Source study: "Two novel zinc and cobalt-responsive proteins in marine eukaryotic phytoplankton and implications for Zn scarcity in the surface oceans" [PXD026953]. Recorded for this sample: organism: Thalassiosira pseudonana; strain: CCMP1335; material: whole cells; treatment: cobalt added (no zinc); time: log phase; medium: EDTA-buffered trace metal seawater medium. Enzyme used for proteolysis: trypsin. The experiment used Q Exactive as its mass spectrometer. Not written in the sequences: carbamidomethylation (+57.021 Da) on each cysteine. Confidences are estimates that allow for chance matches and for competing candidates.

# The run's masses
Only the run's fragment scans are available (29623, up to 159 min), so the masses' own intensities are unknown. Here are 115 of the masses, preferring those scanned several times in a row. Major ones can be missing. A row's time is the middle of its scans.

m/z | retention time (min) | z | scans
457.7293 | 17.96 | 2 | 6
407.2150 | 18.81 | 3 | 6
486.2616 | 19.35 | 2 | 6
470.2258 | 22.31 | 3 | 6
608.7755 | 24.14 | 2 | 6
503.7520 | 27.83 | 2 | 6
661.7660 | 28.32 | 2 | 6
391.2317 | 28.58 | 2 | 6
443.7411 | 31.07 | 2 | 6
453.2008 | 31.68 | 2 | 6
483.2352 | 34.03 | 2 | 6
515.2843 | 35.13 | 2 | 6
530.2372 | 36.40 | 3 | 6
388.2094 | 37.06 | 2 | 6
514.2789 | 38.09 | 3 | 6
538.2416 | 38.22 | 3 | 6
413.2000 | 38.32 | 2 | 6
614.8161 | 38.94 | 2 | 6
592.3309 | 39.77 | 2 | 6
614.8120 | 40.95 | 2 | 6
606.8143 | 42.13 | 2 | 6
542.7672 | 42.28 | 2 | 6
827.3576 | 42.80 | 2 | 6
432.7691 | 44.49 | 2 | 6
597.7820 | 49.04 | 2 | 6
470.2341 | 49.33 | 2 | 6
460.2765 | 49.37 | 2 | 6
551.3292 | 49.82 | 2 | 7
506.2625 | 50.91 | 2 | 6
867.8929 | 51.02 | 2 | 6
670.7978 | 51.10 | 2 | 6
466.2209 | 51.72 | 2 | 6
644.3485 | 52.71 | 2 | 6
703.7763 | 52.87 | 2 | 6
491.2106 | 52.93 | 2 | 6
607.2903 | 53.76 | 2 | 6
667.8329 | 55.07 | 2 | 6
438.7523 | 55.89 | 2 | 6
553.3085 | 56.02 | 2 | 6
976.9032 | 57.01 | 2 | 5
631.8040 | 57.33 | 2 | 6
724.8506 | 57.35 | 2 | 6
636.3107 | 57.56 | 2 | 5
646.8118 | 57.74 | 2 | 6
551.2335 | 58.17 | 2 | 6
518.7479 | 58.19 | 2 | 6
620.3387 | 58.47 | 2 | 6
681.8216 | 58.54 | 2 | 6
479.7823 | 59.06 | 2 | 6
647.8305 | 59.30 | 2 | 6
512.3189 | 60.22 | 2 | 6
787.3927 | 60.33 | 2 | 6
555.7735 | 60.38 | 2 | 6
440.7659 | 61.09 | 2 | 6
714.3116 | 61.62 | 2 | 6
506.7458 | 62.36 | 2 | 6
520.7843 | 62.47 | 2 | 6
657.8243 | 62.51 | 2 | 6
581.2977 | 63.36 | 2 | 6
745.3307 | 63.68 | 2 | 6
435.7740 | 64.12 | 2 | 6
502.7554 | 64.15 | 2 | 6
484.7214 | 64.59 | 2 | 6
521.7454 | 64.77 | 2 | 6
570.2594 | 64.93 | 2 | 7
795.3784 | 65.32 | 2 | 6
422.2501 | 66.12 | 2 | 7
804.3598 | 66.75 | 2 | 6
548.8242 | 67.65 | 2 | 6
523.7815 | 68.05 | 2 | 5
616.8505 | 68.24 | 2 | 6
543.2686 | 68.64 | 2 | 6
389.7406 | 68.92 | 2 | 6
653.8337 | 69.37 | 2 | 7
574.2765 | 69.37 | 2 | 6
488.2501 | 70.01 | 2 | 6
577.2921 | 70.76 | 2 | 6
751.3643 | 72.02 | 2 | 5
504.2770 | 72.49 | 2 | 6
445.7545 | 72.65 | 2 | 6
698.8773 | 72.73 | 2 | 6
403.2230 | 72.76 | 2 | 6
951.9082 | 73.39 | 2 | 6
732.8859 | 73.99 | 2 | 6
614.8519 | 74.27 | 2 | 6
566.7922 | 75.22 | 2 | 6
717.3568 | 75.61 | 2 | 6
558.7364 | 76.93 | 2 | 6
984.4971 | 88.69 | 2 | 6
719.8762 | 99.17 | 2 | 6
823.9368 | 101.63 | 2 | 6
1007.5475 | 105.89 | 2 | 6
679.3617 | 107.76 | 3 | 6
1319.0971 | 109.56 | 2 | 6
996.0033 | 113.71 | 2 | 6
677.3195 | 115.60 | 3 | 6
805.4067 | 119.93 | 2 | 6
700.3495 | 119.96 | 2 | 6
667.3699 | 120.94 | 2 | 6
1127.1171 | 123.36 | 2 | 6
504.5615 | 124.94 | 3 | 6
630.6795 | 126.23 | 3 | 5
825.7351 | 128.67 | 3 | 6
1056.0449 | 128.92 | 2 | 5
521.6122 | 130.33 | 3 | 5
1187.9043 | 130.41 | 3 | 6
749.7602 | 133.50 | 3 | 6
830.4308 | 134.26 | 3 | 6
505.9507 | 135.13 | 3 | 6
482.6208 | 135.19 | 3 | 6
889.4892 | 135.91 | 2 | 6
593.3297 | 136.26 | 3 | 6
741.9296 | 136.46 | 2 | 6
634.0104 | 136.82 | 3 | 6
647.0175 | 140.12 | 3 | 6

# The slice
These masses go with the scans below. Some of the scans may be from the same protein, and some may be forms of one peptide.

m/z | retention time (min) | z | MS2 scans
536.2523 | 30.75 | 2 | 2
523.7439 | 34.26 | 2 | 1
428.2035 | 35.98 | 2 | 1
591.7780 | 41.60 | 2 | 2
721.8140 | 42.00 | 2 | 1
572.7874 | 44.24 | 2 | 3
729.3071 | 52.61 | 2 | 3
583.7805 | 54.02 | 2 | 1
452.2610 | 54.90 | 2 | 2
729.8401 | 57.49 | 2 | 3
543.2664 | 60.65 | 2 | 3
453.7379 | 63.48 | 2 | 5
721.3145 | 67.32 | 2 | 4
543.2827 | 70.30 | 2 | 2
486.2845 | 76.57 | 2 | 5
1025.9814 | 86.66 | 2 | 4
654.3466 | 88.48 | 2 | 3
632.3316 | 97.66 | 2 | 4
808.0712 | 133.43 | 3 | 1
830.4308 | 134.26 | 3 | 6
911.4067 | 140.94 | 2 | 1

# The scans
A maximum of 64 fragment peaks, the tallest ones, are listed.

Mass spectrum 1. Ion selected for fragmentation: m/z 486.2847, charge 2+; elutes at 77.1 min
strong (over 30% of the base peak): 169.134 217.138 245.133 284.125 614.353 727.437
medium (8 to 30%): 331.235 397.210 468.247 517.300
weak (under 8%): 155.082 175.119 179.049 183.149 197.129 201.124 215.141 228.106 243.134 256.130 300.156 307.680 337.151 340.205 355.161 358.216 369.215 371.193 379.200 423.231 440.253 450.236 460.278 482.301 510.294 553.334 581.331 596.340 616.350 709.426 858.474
Putative IDs: {"LMLPGELAK": "99%"}
Protein: Histone H2B (THAPSDRAFT_27352, B8BX20, Thalassiosira pseudonana)
Ions assigned: 614.353 y6; 217.138 a2; 245.133 b2; 727.437 y7; 284.125 int PGE; 397.210 int LPGE; 468.247 int PGELA; 517.300 y5; 331.235 y3; 307.680 y6++; 858.474 y8; 155.082 int PG; 300.156 int GEL; 709.426 y7-H2O; 596.340 y6-H2O; 201.124 y2-NH3; 460.278 y4; 358.216 b3; 371.193 int GELA; 243.134 int EL; 215.141 int EL-CO; 340.205 b3-H2O

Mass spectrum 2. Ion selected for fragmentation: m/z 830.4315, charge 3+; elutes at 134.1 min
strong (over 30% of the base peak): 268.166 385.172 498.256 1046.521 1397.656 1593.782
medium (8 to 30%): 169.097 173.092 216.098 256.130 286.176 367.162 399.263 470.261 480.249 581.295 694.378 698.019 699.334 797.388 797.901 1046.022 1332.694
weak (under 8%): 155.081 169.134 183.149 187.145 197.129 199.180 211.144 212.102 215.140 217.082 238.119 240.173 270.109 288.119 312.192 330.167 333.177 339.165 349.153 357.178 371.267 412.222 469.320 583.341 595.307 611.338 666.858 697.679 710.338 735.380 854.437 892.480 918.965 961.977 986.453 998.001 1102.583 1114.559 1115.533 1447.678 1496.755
Putative IDs: {"ATILPASEIPVPADKFEETFGEK": "99%"}
Protein: Nucleoside-diphosphate kinase (THAPSDRAFT_2386, B8BU77, Thalassiosira pseudonana)
Ions assigned: 268.166 b3-H2O; 1593.782 y14; 385.172 int PASE; 1046.521 y19++ M+1; 498.256 int PASEI; 1397.656 y12; 286.176 b3; 699.334 y12++; 1046.022 y19++; 480.249 y4; 169.097 int PA; 797.388 y14++; 256.130 int PAS; 173.092 b2; 399.263 b4; 581.295 y5; 217.082 int SE; 155.081 b2-H2O; 1114.559 y9; 986.453 y8; 169.134 int PV-CO; 961.977 y17++; 371.267 a4; 330.167 int SEI; 595.307 int PASEIP; 211.144 int LP; 412.222 int PADK; 1496.755 y13; 183.149 int LP-CO; 710.338 y6; 735.380 y20+++; 187.145 int TI-CO; 238.119 int PAS-H2O; 288.119 int ASE; 270.109 int ASE-H2O; 215.140 int TI; 197.129 int PV; 333.177 y3

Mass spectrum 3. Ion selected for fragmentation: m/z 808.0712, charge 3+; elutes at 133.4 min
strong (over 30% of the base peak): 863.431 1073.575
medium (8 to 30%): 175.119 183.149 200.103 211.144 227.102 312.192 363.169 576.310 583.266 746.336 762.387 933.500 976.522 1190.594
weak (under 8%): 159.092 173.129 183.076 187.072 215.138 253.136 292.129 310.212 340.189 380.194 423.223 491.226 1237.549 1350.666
Putative IDs: {"AQYQPEIGGEYLPLTWSNSLR": "90%"}
Protein: SCP domain-containing protein (THAPSDRAFT_bd1821, B8LEA1, Thalassiosira pseudonana)
Ions assigned: 1073.575 y9; 863.431 y7; 762.387 y6; 200.103 b2; 183.149 int LP-CO; 576.310 y5; 175.119 y1; 363.169 b3; 211.144 int LP; 312.192 int PLT; 976.522 y8; 227.102 int PE; 215.138 int LT; 340.189 int PEI; 187.072 int GE; 491.226 b4; 292.129 int QY; 183.076 b2-NH3; 159.092 Imm-W

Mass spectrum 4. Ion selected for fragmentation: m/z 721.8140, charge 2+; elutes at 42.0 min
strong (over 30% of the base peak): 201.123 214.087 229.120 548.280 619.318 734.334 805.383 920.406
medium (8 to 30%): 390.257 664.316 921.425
Putative IDs: {"VEFM(ox)DADAGTGTGR": "90%"}
Protein: 40S ribosomal protein S28 (THAPSDRAFT_38925, B8CGJ9, Thalassiosira pseudonana)
Ions assigned: 920.406 y10; 619.318 y7; 734.334 y8; 229.120 b2; 548.280 y6; 201.123 a2; 805.383 y9

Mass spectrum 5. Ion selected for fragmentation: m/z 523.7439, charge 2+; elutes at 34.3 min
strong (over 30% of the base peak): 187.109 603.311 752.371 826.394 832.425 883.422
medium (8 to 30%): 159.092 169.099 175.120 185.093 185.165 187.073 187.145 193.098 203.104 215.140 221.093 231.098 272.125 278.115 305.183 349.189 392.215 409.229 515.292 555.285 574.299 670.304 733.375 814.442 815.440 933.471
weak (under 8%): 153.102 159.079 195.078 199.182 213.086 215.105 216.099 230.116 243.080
Putative IDs: {"YGGVDYSGTK": "99%"}
Protein: DUF1517 domain-containing protein (THAPSDRAFT_25171, B8LCS8, Thalassiosira pseudonana)
Ions assigned: 826.394 y8; 883.422 y9; 670.304 y6; 555.285 y5; 278.115 b3; 221.093 b2; 193.098 a2; 305.183 y3; 392.215 y4; 272.125 int GVD

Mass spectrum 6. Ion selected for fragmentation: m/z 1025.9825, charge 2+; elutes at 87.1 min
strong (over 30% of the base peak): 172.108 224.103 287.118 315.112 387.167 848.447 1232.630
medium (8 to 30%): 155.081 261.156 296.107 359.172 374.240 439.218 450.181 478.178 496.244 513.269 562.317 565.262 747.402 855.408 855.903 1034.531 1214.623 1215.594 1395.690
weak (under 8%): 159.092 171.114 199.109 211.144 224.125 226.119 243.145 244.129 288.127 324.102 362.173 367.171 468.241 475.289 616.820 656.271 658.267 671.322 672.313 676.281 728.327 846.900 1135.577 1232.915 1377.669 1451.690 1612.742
Putative IDs: no confident match

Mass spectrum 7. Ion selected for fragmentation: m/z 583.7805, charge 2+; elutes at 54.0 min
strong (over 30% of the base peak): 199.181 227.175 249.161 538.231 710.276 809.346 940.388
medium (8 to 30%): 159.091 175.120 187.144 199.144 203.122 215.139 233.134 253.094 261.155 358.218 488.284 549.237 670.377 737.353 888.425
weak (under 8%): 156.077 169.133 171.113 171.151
Putative IDs: {"LLMVGDSSCGK": "90%"}
Protein: Uncharacterized protein (THAPSDRAFT_38672, B8CFX8, Thalassiosira pseudonana)
Ions assigned: 199.181 a2; 227.175 b2; 710.276 y7; 940.388 y9; 809.346 y8; 538.231 y5; 358.218 b3

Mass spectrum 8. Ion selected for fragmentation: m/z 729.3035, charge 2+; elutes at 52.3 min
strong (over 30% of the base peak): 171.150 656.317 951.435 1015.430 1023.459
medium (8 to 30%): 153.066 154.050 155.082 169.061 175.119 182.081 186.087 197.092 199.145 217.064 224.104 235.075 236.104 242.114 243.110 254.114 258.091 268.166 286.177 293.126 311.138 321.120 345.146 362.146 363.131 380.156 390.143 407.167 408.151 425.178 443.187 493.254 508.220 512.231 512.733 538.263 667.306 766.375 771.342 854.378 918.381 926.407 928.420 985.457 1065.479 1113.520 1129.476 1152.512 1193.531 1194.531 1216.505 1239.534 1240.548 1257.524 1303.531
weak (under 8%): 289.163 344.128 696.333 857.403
Putative IDs: {"GPSSNPM(ox)DYGFNR": "90%"}
Protein: SCP domain-containing protein (THAPSDRAFT_bd1821, B8LEA1, Thalassiosira pseudonana)
Ions assigned: 951.435 y8-CH4SO; 1015.430 y8; 656.317 y5; 155.082 b2; 493.254 y4; 175.119 y1; 771.342 y6; 508.220 y8++; 224.104 b3-H2O; 242.114 b3; 311.138 b4-H2O; 1152.512 y10-CH4SO; 443.187 b5; 1065.479 y9-CH4SO; 1239.534 y11-CH4SO; 1216.505 y10; 918.381 y7; 854.378 y7-CH4SO; 1129.476 y9; 425.178 b5-H2O; 1303.531 y11; 289.163 y2
Likely co-fragmented peptide: GQGLDKEEQQYY [z=2] - 182.081 y1; 186.087 b2; 243.110 b3; 345.146 y2; 857.403 b8; 985.457 b9; 1113.520 b10

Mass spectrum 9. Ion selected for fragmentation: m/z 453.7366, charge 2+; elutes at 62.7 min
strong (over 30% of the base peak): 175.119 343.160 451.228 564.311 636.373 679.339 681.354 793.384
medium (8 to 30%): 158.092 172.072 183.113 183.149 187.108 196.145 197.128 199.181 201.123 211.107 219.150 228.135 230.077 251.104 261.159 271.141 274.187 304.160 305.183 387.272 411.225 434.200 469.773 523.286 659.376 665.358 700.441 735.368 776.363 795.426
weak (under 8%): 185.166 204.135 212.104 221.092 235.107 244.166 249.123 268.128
Putative IDs: {"INDIFER": "99%"}
Protein: Histone H2B (THAPSDRAFT_27352, B8BX20, Thalassiosira pseudonana)
Ions assigned: 793.384 y6; 175.119 y1; 679.339 y5; 451.228 y3; 564.311 y4; 343.160 b3; 776.363 y6-NH3; 228.135 b2; 211.107 b2-NH3; 434.200 y3-NH3; 230.077 int ND; 304.160 y2; 261.159 int IF; 158.092 y1-NH3

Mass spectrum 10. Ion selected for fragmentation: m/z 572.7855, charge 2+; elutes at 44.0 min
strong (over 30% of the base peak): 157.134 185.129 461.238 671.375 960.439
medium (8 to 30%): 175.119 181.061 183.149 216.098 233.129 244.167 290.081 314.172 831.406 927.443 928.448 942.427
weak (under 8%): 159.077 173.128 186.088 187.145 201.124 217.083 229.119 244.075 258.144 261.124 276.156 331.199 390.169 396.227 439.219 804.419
Putative IDs: {"AIECPLGQEK": "99%"}
Protein: Uncharacterized protein (THAPSDRAFT_23818, B8C796, Thalassiosira pseudonana)
Ions assigned: 671.375 y6; 157.134 a2; 185.129 b2; 461.238 y4; 831.406 y7; 314.172 b3; 290.081 int EC; 186.088 int GQ; 396.227 int PLGQ; 276.156 y2; 258.144 y2-H2O

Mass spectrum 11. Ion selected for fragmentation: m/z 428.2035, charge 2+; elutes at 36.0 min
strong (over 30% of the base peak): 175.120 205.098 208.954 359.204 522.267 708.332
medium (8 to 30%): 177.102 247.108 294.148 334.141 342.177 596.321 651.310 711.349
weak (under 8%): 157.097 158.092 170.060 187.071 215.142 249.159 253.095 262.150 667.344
Putative IDs: {"FGEYPSR": "99%"}
Protein: RPB5,-like protein to RNA polymerase i (RPB5, B8C1Q1, Thalassiosira pseudonana)
Ions assigned: 708.332 y6; 522.267 y4; 359.204 y3; 205.098 b2; 175.120 y1; 651.310 y5; 342.177 y3-NH3; 334.141 b3; 177.102 a2; 262.150 y2; 158.092 y1-NH3; 187.071 int GE

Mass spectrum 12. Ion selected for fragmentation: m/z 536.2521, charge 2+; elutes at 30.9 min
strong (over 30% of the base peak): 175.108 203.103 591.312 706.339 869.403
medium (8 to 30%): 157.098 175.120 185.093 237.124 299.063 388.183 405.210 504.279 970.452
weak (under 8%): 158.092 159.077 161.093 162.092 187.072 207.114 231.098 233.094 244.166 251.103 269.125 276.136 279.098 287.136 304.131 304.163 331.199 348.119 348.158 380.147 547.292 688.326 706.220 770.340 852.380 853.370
Putative IDs: {"TTYDSVTER": "99%"}
Protein: Uncharacterized protein (THAPSDRAFT_23818, B8C796, Thalassiosira pseudonana)
Ions assigned: 869.403 y7; 706.339 y6; 591.312 y5; 175.108 a2; 203.103 b2; 405.210 y3; 175.120 y1; 504.279 y4; 185.093 b2-H2O; 970.452 y8; 388.183 y3-NH3; 279.098 int YD; 304.163 y2; 688.326 y6-H2O; 251.103 int YD-CO; 852.380 y7-NH3; 348.158 b3-H2O; 231.098 int TE; 380.147 int TYD; 287.136 y2-NH3; 158.092 y1-NH3

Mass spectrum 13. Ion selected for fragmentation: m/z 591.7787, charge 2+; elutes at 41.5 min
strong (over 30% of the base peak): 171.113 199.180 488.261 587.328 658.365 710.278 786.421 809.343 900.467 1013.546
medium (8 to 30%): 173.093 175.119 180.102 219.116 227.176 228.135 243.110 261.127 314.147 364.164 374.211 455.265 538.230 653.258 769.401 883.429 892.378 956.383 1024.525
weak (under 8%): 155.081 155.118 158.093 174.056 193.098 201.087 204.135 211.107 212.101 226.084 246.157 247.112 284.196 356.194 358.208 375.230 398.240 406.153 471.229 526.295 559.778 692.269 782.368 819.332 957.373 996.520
Against scan 7, the neutral mass is about 16.00 Da heavier. Recurring here: that scan's b2, y5, y7 and y8. Moved by the same mass: scan 7's b3 to 374.211, y9 to 956.383.
Putative IDs: {"LLM(ox)VGDSSCGK": "99%"}
Protein: Uncharacterized protein (THAPSDRAFT_38672, B8CFX8, Thalassiosira pseudonana)
Ions assigned: 710.278 y7; 199.180 a2; 809.343 y8; 374.211 b3; 455.265 b4-H2O; 538.230 y5; 227.176 b2; 956.383 y9; 364.164 y3; 653.258 y6; 204.135 y2; 559.778 parent-CH4SO++; 692.269 y7-H2O

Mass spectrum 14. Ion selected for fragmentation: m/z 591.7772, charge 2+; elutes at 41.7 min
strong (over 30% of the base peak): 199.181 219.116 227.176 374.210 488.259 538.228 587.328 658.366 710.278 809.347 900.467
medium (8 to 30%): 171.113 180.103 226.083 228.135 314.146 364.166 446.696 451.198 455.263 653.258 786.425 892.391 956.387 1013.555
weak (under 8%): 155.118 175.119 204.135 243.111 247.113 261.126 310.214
Same precursor as scan 13 and at about the same time. Shared peaks include scan 13's b3, y2, y3, y5, y6, y7, y8 and y9.
Putative IDs: {"LLM(ox)VGDSSCGK": "99%"}
Protein: Uncharacterized protein (THAPSDRAFT_38672, B8CFX8, Thalassiosira pseudonana)
Ions assigned: 710.278 y7; 809.347 y8; 199.181 a2; 374.210 b3; 219.116 int M(ox)V-CO; 538.228 y5; 227.176 b2; 364.166 y3; 956.387 y9; 653.258 y6; 451.198 y4; 310.214 b3-CH4SO; 247.113 int M(ox)V; 261.126 int LM(ox); 204.135 y2

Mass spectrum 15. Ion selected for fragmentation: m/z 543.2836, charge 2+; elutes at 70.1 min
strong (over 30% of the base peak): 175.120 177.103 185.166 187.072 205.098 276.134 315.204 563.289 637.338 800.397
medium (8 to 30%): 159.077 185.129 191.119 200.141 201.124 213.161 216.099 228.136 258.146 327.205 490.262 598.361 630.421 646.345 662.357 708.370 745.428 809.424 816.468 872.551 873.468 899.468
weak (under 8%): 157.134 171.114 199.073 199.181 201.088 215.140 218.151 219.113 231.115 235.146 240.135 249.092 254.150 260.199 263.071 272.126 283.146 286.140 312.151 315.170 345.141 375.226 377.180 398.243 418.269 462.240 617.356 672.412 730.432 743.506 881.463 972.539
Putative IDs: {"GFAFVTM(ox)PAK isolated at M+1": "99%"}
Protein: RRM domain-containing protein (THAPSDRAFT_20223, B8CAB9, Thalassiosira pseudonana)
Ions assigned: 177.103 a2; 205.098 b2; 315.204 y3; 563.289 y5; 276.134 b3; 662.357 y6; 745.428 y7-CH4SO; 598.361 y6-CH4SO; 201.124 y2-NH3; 816.468 y8-CH4SO; 809.424 y7; 200.141 y2-H2O; 462.240 y4; 398.243 y4-CH4SO; 218.151 y2

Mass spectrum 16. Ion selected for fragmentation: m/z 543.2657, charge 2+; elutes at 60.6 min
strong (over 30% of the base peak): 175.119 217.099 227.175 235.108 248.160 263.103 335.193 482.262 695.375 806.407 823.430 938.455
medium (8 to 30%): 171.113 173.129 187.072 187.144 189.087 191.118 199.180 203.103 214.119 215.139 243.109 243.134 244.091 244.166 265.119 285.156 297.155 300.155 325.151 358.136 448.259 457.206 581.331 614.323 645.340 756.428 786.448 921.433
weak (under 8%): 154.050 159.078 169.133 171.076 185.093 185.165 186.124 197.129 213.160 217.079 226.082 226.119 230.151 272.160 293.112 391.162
Putative IDs: {"FDQNVFSTK": "99%"}
Protein: Uncharacterized protein (THAPSDRAFT_38672, B8CFX8, Thalassiosira pseudonana)
Ions assigned: 482.262 y4; 335.193 y3; 235.108 a2; 695.375 y6; 938.455 y8; 263.103 b2; 248.160 y2; 823.430 y7; 806.407 y7-NH3; 581.331 y5; 214.119 int NV; 358.136 int DQN; 244.091 int DQ; 921.433 y8-NH3; 189.087 int ST; 457.206 int DQNV; 243.109 int QN; 391.162 b3; 186.124 int NV-CO; 171.076 int ST-H2O; 230.151 y2-H2O

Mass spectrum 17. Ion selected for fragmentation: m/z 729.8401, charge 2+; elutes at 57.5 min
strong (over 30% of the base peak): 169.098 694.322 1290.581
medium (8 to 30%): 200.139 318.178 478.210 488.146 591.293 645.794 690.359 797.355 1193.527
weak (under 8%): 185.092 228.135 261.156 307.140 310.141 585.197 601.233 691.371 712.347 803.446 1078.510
Putative IDs: {"APPDCDIVLCGNK": "99%"}
Protein: Uncharacterized protein (THAPSDRAFT_38672, B8CFX8, Thalassiosira pseudonana)
Ions assigned: 1290.581 y11; 694.322 y12++; 169.098 b2; 478.210 y4; 591.293 y5; 645.794 y11++; 318.178 y3; 1193.527 y10; 488.146 int PDCD; 690.359 y6; 803.446 y7; 1078.510 y9; 585.197 int PPDCD; 310.141 int PPD; 261.156 y2; 601.233 int PDCDI

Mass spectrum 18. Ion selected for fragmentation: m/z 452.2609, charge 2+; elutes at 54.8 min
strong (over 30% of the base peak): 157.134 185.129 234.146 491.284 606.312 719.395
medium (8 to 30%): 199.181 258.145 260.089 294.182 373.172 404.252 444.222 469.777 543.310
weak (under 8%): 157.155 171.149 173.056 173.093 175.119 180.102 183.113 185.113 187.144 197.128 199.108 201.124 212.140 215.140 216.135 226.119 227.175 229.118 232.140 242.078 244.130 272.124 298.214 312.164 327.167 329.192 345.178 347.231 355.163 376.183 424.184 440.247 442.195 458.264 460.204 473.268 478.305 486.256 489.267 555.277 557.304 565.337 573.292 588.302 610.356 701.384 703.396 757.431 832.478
Putative IDs: {"ALLDSGLSK": "99%"}
Protein: Nucleoside-diphosphate kinase (THAPSDRAFT_2386, B8BU77, Thalassiosira pseudonana)
Ions assigned: 157.134 a2; 719.395 y7; 606.312 y6; 491.284 y5; 185.129 b2; 234.146 y2; 373.172 int LDSG; 199.181 int LL-CO; 404.252 y4; 258.145 int SGL; 260.089 int DSG; 345.178 int SGLS; 216.135 y2-H2O; 242.078 int DSG-H2O; 347.231 y3; 201.124 int LS; 701.384 y7-H2O; 229.118 int LD; 832.478 y8; 588.302 y6-H2O; 227.175 int LL; 183.113 int LS-H2O; 298.214 b3

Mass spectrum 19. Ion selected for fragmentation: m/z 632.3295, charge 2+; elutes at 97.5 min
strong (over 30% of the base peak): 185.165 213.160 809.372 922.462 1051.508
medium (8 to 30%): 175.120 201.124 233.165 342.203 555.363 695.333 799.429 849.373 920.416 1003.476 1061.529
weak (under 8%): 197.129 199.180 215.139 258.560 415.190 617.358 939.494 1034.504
Putative IDs: {"LVELNGLNADAI and a sodium ion in place of a proton (+21.982 Da), position not fixed by the fragments": "40%"}
Protein: Nucleoside-diphosphate kinase (THAPSDRAFT_2386, B8BU77, Thalassiosira pseudonana), if the peptide is right
Ions assigned: 185.165 a2; 1051.508 y10; 213.160 b2; 809.372 y8; 922.462 y9; 1061.529 b10; 342.203 b3; 695.333 y7

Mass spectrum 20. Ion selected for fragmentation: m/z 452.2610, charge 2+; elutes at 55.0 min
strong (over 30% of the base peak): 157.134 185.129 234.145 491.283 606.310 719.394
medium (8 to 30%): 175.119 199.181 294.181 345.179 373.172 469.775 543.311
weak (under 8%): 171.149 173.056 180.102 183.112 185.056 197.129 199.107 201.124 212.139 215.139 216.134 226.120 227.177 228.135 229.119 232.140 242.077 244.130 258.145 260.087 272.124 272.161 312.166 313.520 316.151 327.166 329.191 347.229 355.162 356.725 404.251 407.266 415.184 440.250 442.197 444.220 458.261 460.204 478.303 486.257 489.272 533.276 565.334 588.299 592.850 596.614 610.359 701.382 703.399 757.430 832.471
The same precursor as scan 18 and at about the same time. Shared peaks include scan 18's b2, y2, y3, y4, y5, y6, y7 and y8.
Putative IDs: {"ALLDSGLSK": "99%"}
Protein: Nucleoside-diphosphate kinase (THAPSDRAFT_2386, B8BU77, Thalassiosira pseudonana)
Ions assigned: 157.134 a2; 719.394 y7; 606.310 y6; 491.283 y5; 185.129 b2; 234.145 y2; 373.172 int LDSG; 199.181 int LL-CO; 345.179 int SGLS; 404.251 y4; 201.124 int LS; 242.077 int DSG-H2O; 701.382 y7-H2O; 258.145 int SGL; 260.087 int DSG; 229.119 int LD; 216.134 y2-H2O; 588.299 y6-H2O; 347.229 y3; 832.471 y8; 227.177 int LL; 316.151 int LDS; 183.112 int LS-H2O

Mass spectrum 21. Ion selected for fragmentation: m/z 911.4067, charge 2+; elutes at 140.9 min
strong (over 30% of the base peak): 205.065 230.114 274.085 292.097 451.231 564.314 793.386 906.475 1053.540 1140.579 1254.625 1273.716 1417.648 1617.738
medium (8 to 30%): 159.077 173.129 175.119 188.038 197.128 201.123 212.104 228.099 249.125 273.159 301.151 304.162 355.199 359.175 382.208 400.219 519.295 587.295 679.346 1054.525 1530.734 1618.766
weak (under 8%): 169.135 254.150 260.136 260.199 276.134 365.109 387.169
Compared with scan 9, the neutral mass is about 915.34 Da heavier. The peaks in common include that scan's y1, y2, y3, y4, y5 and y6.
Putative IDs: {"GM(ox)SIM(diox)NSFINDIFER": "90%"}
Protein: Histone H2B (THAPSDRAFT_27352, B8BX20, Thalassiosira pseudonana)
Ions assigned: 1417.648 y11; 793.386 y6; 1254.625 y10; 564.314 y4; 906.475 y7; 451.231 y3; 1053.540 y8; 1140.579 y9; 274.085 b3-H2O; 292.097 b3; 205.065 b2; 175.119 y1; 173.129 int SI-CO; 1530.734 y12; 201.123 int SI; 304.162 y2; 679.346 y5; 228.099 b3-CH4SO; 387.169 b4-H2O

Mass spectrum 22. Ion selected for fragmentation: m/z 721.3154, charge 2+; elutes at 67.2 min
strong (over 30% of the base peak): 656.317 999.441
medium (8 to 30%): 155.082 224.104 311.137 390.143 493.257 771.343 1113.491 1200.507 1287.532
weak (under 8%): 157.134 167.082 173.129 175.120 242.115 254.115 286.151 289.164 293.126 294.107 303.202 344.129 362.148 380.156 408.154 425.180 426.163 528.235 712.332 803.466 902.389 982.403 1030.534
Compared with scan 8, the neutral mass is about 15.98 Da lighter. Shared peaks include scan 8's b2, b3, y1, y2, y4, y5 and y6. Shifted by that mass: scan 8's y7 to 902.389, y8 to 999.441, y9 to 1113.491, y10 to 1200.507, y11 to 1287.532.
Putative IDs: {"GPSSNPMDYGFNR": "99%"}
Protein: SCP domain-containing protein (THAPSDRAFT_bd1821, B8LEA1, Thalassiosira pseudonana)
Ions assigned: 999.441 y8; 656.317 y5; 155.082 b2; 1200.507 y10; 771.343 y6; 493.257 y4; 1113.491 y9; 311.137 b4-H2O; 224.104 b3-H2O; 1287.532 y11; 175.120 y1; 902.389 y7; 242.115 b3; 425.180 b5-H2O; 982.403 y8-NH3; 426.163 b5-NH3; 344.129 int PMD; 289.164 y2

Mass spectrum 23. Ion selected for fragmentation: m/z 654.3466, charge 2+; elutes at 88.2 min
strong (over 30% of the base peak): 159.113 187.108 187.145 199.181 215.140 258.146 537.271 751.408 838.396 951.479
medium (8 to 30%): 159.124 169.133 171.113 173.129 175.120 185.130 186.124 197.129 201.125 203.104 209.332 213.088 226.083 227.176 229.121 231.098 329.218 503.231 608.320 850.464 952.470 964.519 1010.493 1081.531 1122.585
Putative IDs: none found

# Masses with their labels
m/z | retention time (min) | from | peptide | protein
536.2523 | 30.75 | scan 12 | TTYDSVTER | Uncharacterized protein (B8C796)
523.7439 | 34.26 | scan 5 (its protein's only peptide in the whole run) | YGGVDYSGTK | DUF1517 domain-containing protein (B8LCS8) (rests on one peptide)
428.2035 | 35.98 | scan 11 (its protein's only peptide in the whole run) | FGEYPSR | RPB5 (rests on one peptide)
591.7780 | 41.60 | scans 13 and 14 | LLM(ox)VGDSSCGK | Uncharacterized protein (B8CFX8)
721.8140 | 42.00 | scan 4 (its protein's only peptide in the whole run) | VEFM(ox)DADAGTGTGR | 40S ribosomal protein S28 (B8CGJ9) (rests on one peptide)
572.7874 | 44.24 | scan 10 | AIECPLGQEK | Uncharacterized protein (B8C796)
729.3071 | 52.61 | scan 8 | GPSSNPM(ox)DYGFNR | SCP domain-containing protein (B8LEA1)
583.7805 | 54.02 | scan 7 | LLMVGDSSCGK | Uncharacterized protein (B8CFX8)
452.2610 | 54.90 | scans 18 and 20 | ALLDSGLSK | Nucleoside-diphosphate kinase (B8BU77)
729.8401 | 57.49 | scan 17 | APPDCDIVLCGNK | Uncharacterized protein (B8CFX8)
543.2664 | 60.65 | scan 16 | FDQNVFSTK | Uncharacterized protein (B8CFX8)
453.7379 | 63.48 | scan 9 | INDIFER | Histone H2B (B8BX20)
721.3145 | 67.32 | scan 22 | GPSSNPMDYGFNR | SCP domain-containing protein (B8LEA1)
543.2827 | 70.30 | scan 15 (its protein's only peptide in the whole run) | GFAFVTM(ox)PAK isolated at M+1 | RRM domain-containing protein (B8CAB9) (rests on one peptide)
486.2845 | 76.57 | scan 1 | LMLPGELAK | Histone H2B (B8BX20)
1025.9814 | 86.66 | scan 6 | not assigned | -
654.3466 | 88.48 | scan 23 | not assigned | -
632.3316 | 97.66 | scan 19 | LVELNGLNADAI + a sodium ion in place of a proton (+21.982 Da) (site open) (only a guess) | Nucleoside-diphosphate kinase (B8BU77), if the peptide is right
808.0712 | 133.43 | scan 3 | AQYQPEIGGEYLPLTWSNSLR | SCP domain-containing protein (B8LEA1)
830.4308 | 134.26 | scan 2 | ATILPASEIPVPADKFEETFGEK | Nucleoside-diphosphate kinase (B8BU77)
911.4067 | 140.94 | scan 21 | GM(ox)SIM(diox)NSFINDIFER | Histone H2B (B8BX20)

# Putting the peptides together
- Scans 1, 9 and 21: 3 peptides of Histone H2B (THAPSDRAFT_27352, B8BX20, Thalassiosira pseudonana). These scans cover residues 54-68 and 96-104 of its 120 residues.
- Scans 2, 18 and 20: 2 peptides of Nucleoside-diphosphate kinase (THAPSDRAFT_2386, B8BU77, Thalassiosira pseudonana). These scans cover residues 93-115 and 279-287 of its 336 residues. Scan 19 may belong here too.
- Scans 3, 8 and 22: 2 peptides of SCP domain-containing protein (THAPSDRAFT_bd1821, B8LEA1, Thalassiosira pseudonana). These scans cover residues 270-290 and 308-320 of its 421 residues.
- Scans 7, 13, 14, 16 and 17: 3 peptides of Uncharacterized protein (THAPSDRAFT_38672, B8CFX8, Thalassiosira pseudonana). These scans cover residues 11-21, 28-36 and 110-122 of its 172 residues.
- Scans 10 and 12: 2 peptides of Uncharacterized protein (THAPSDRAFT_23818, B8C796, Thalassiosira pseudonana). These scans cover residues 161-169 and 289-298 of its 378 residues.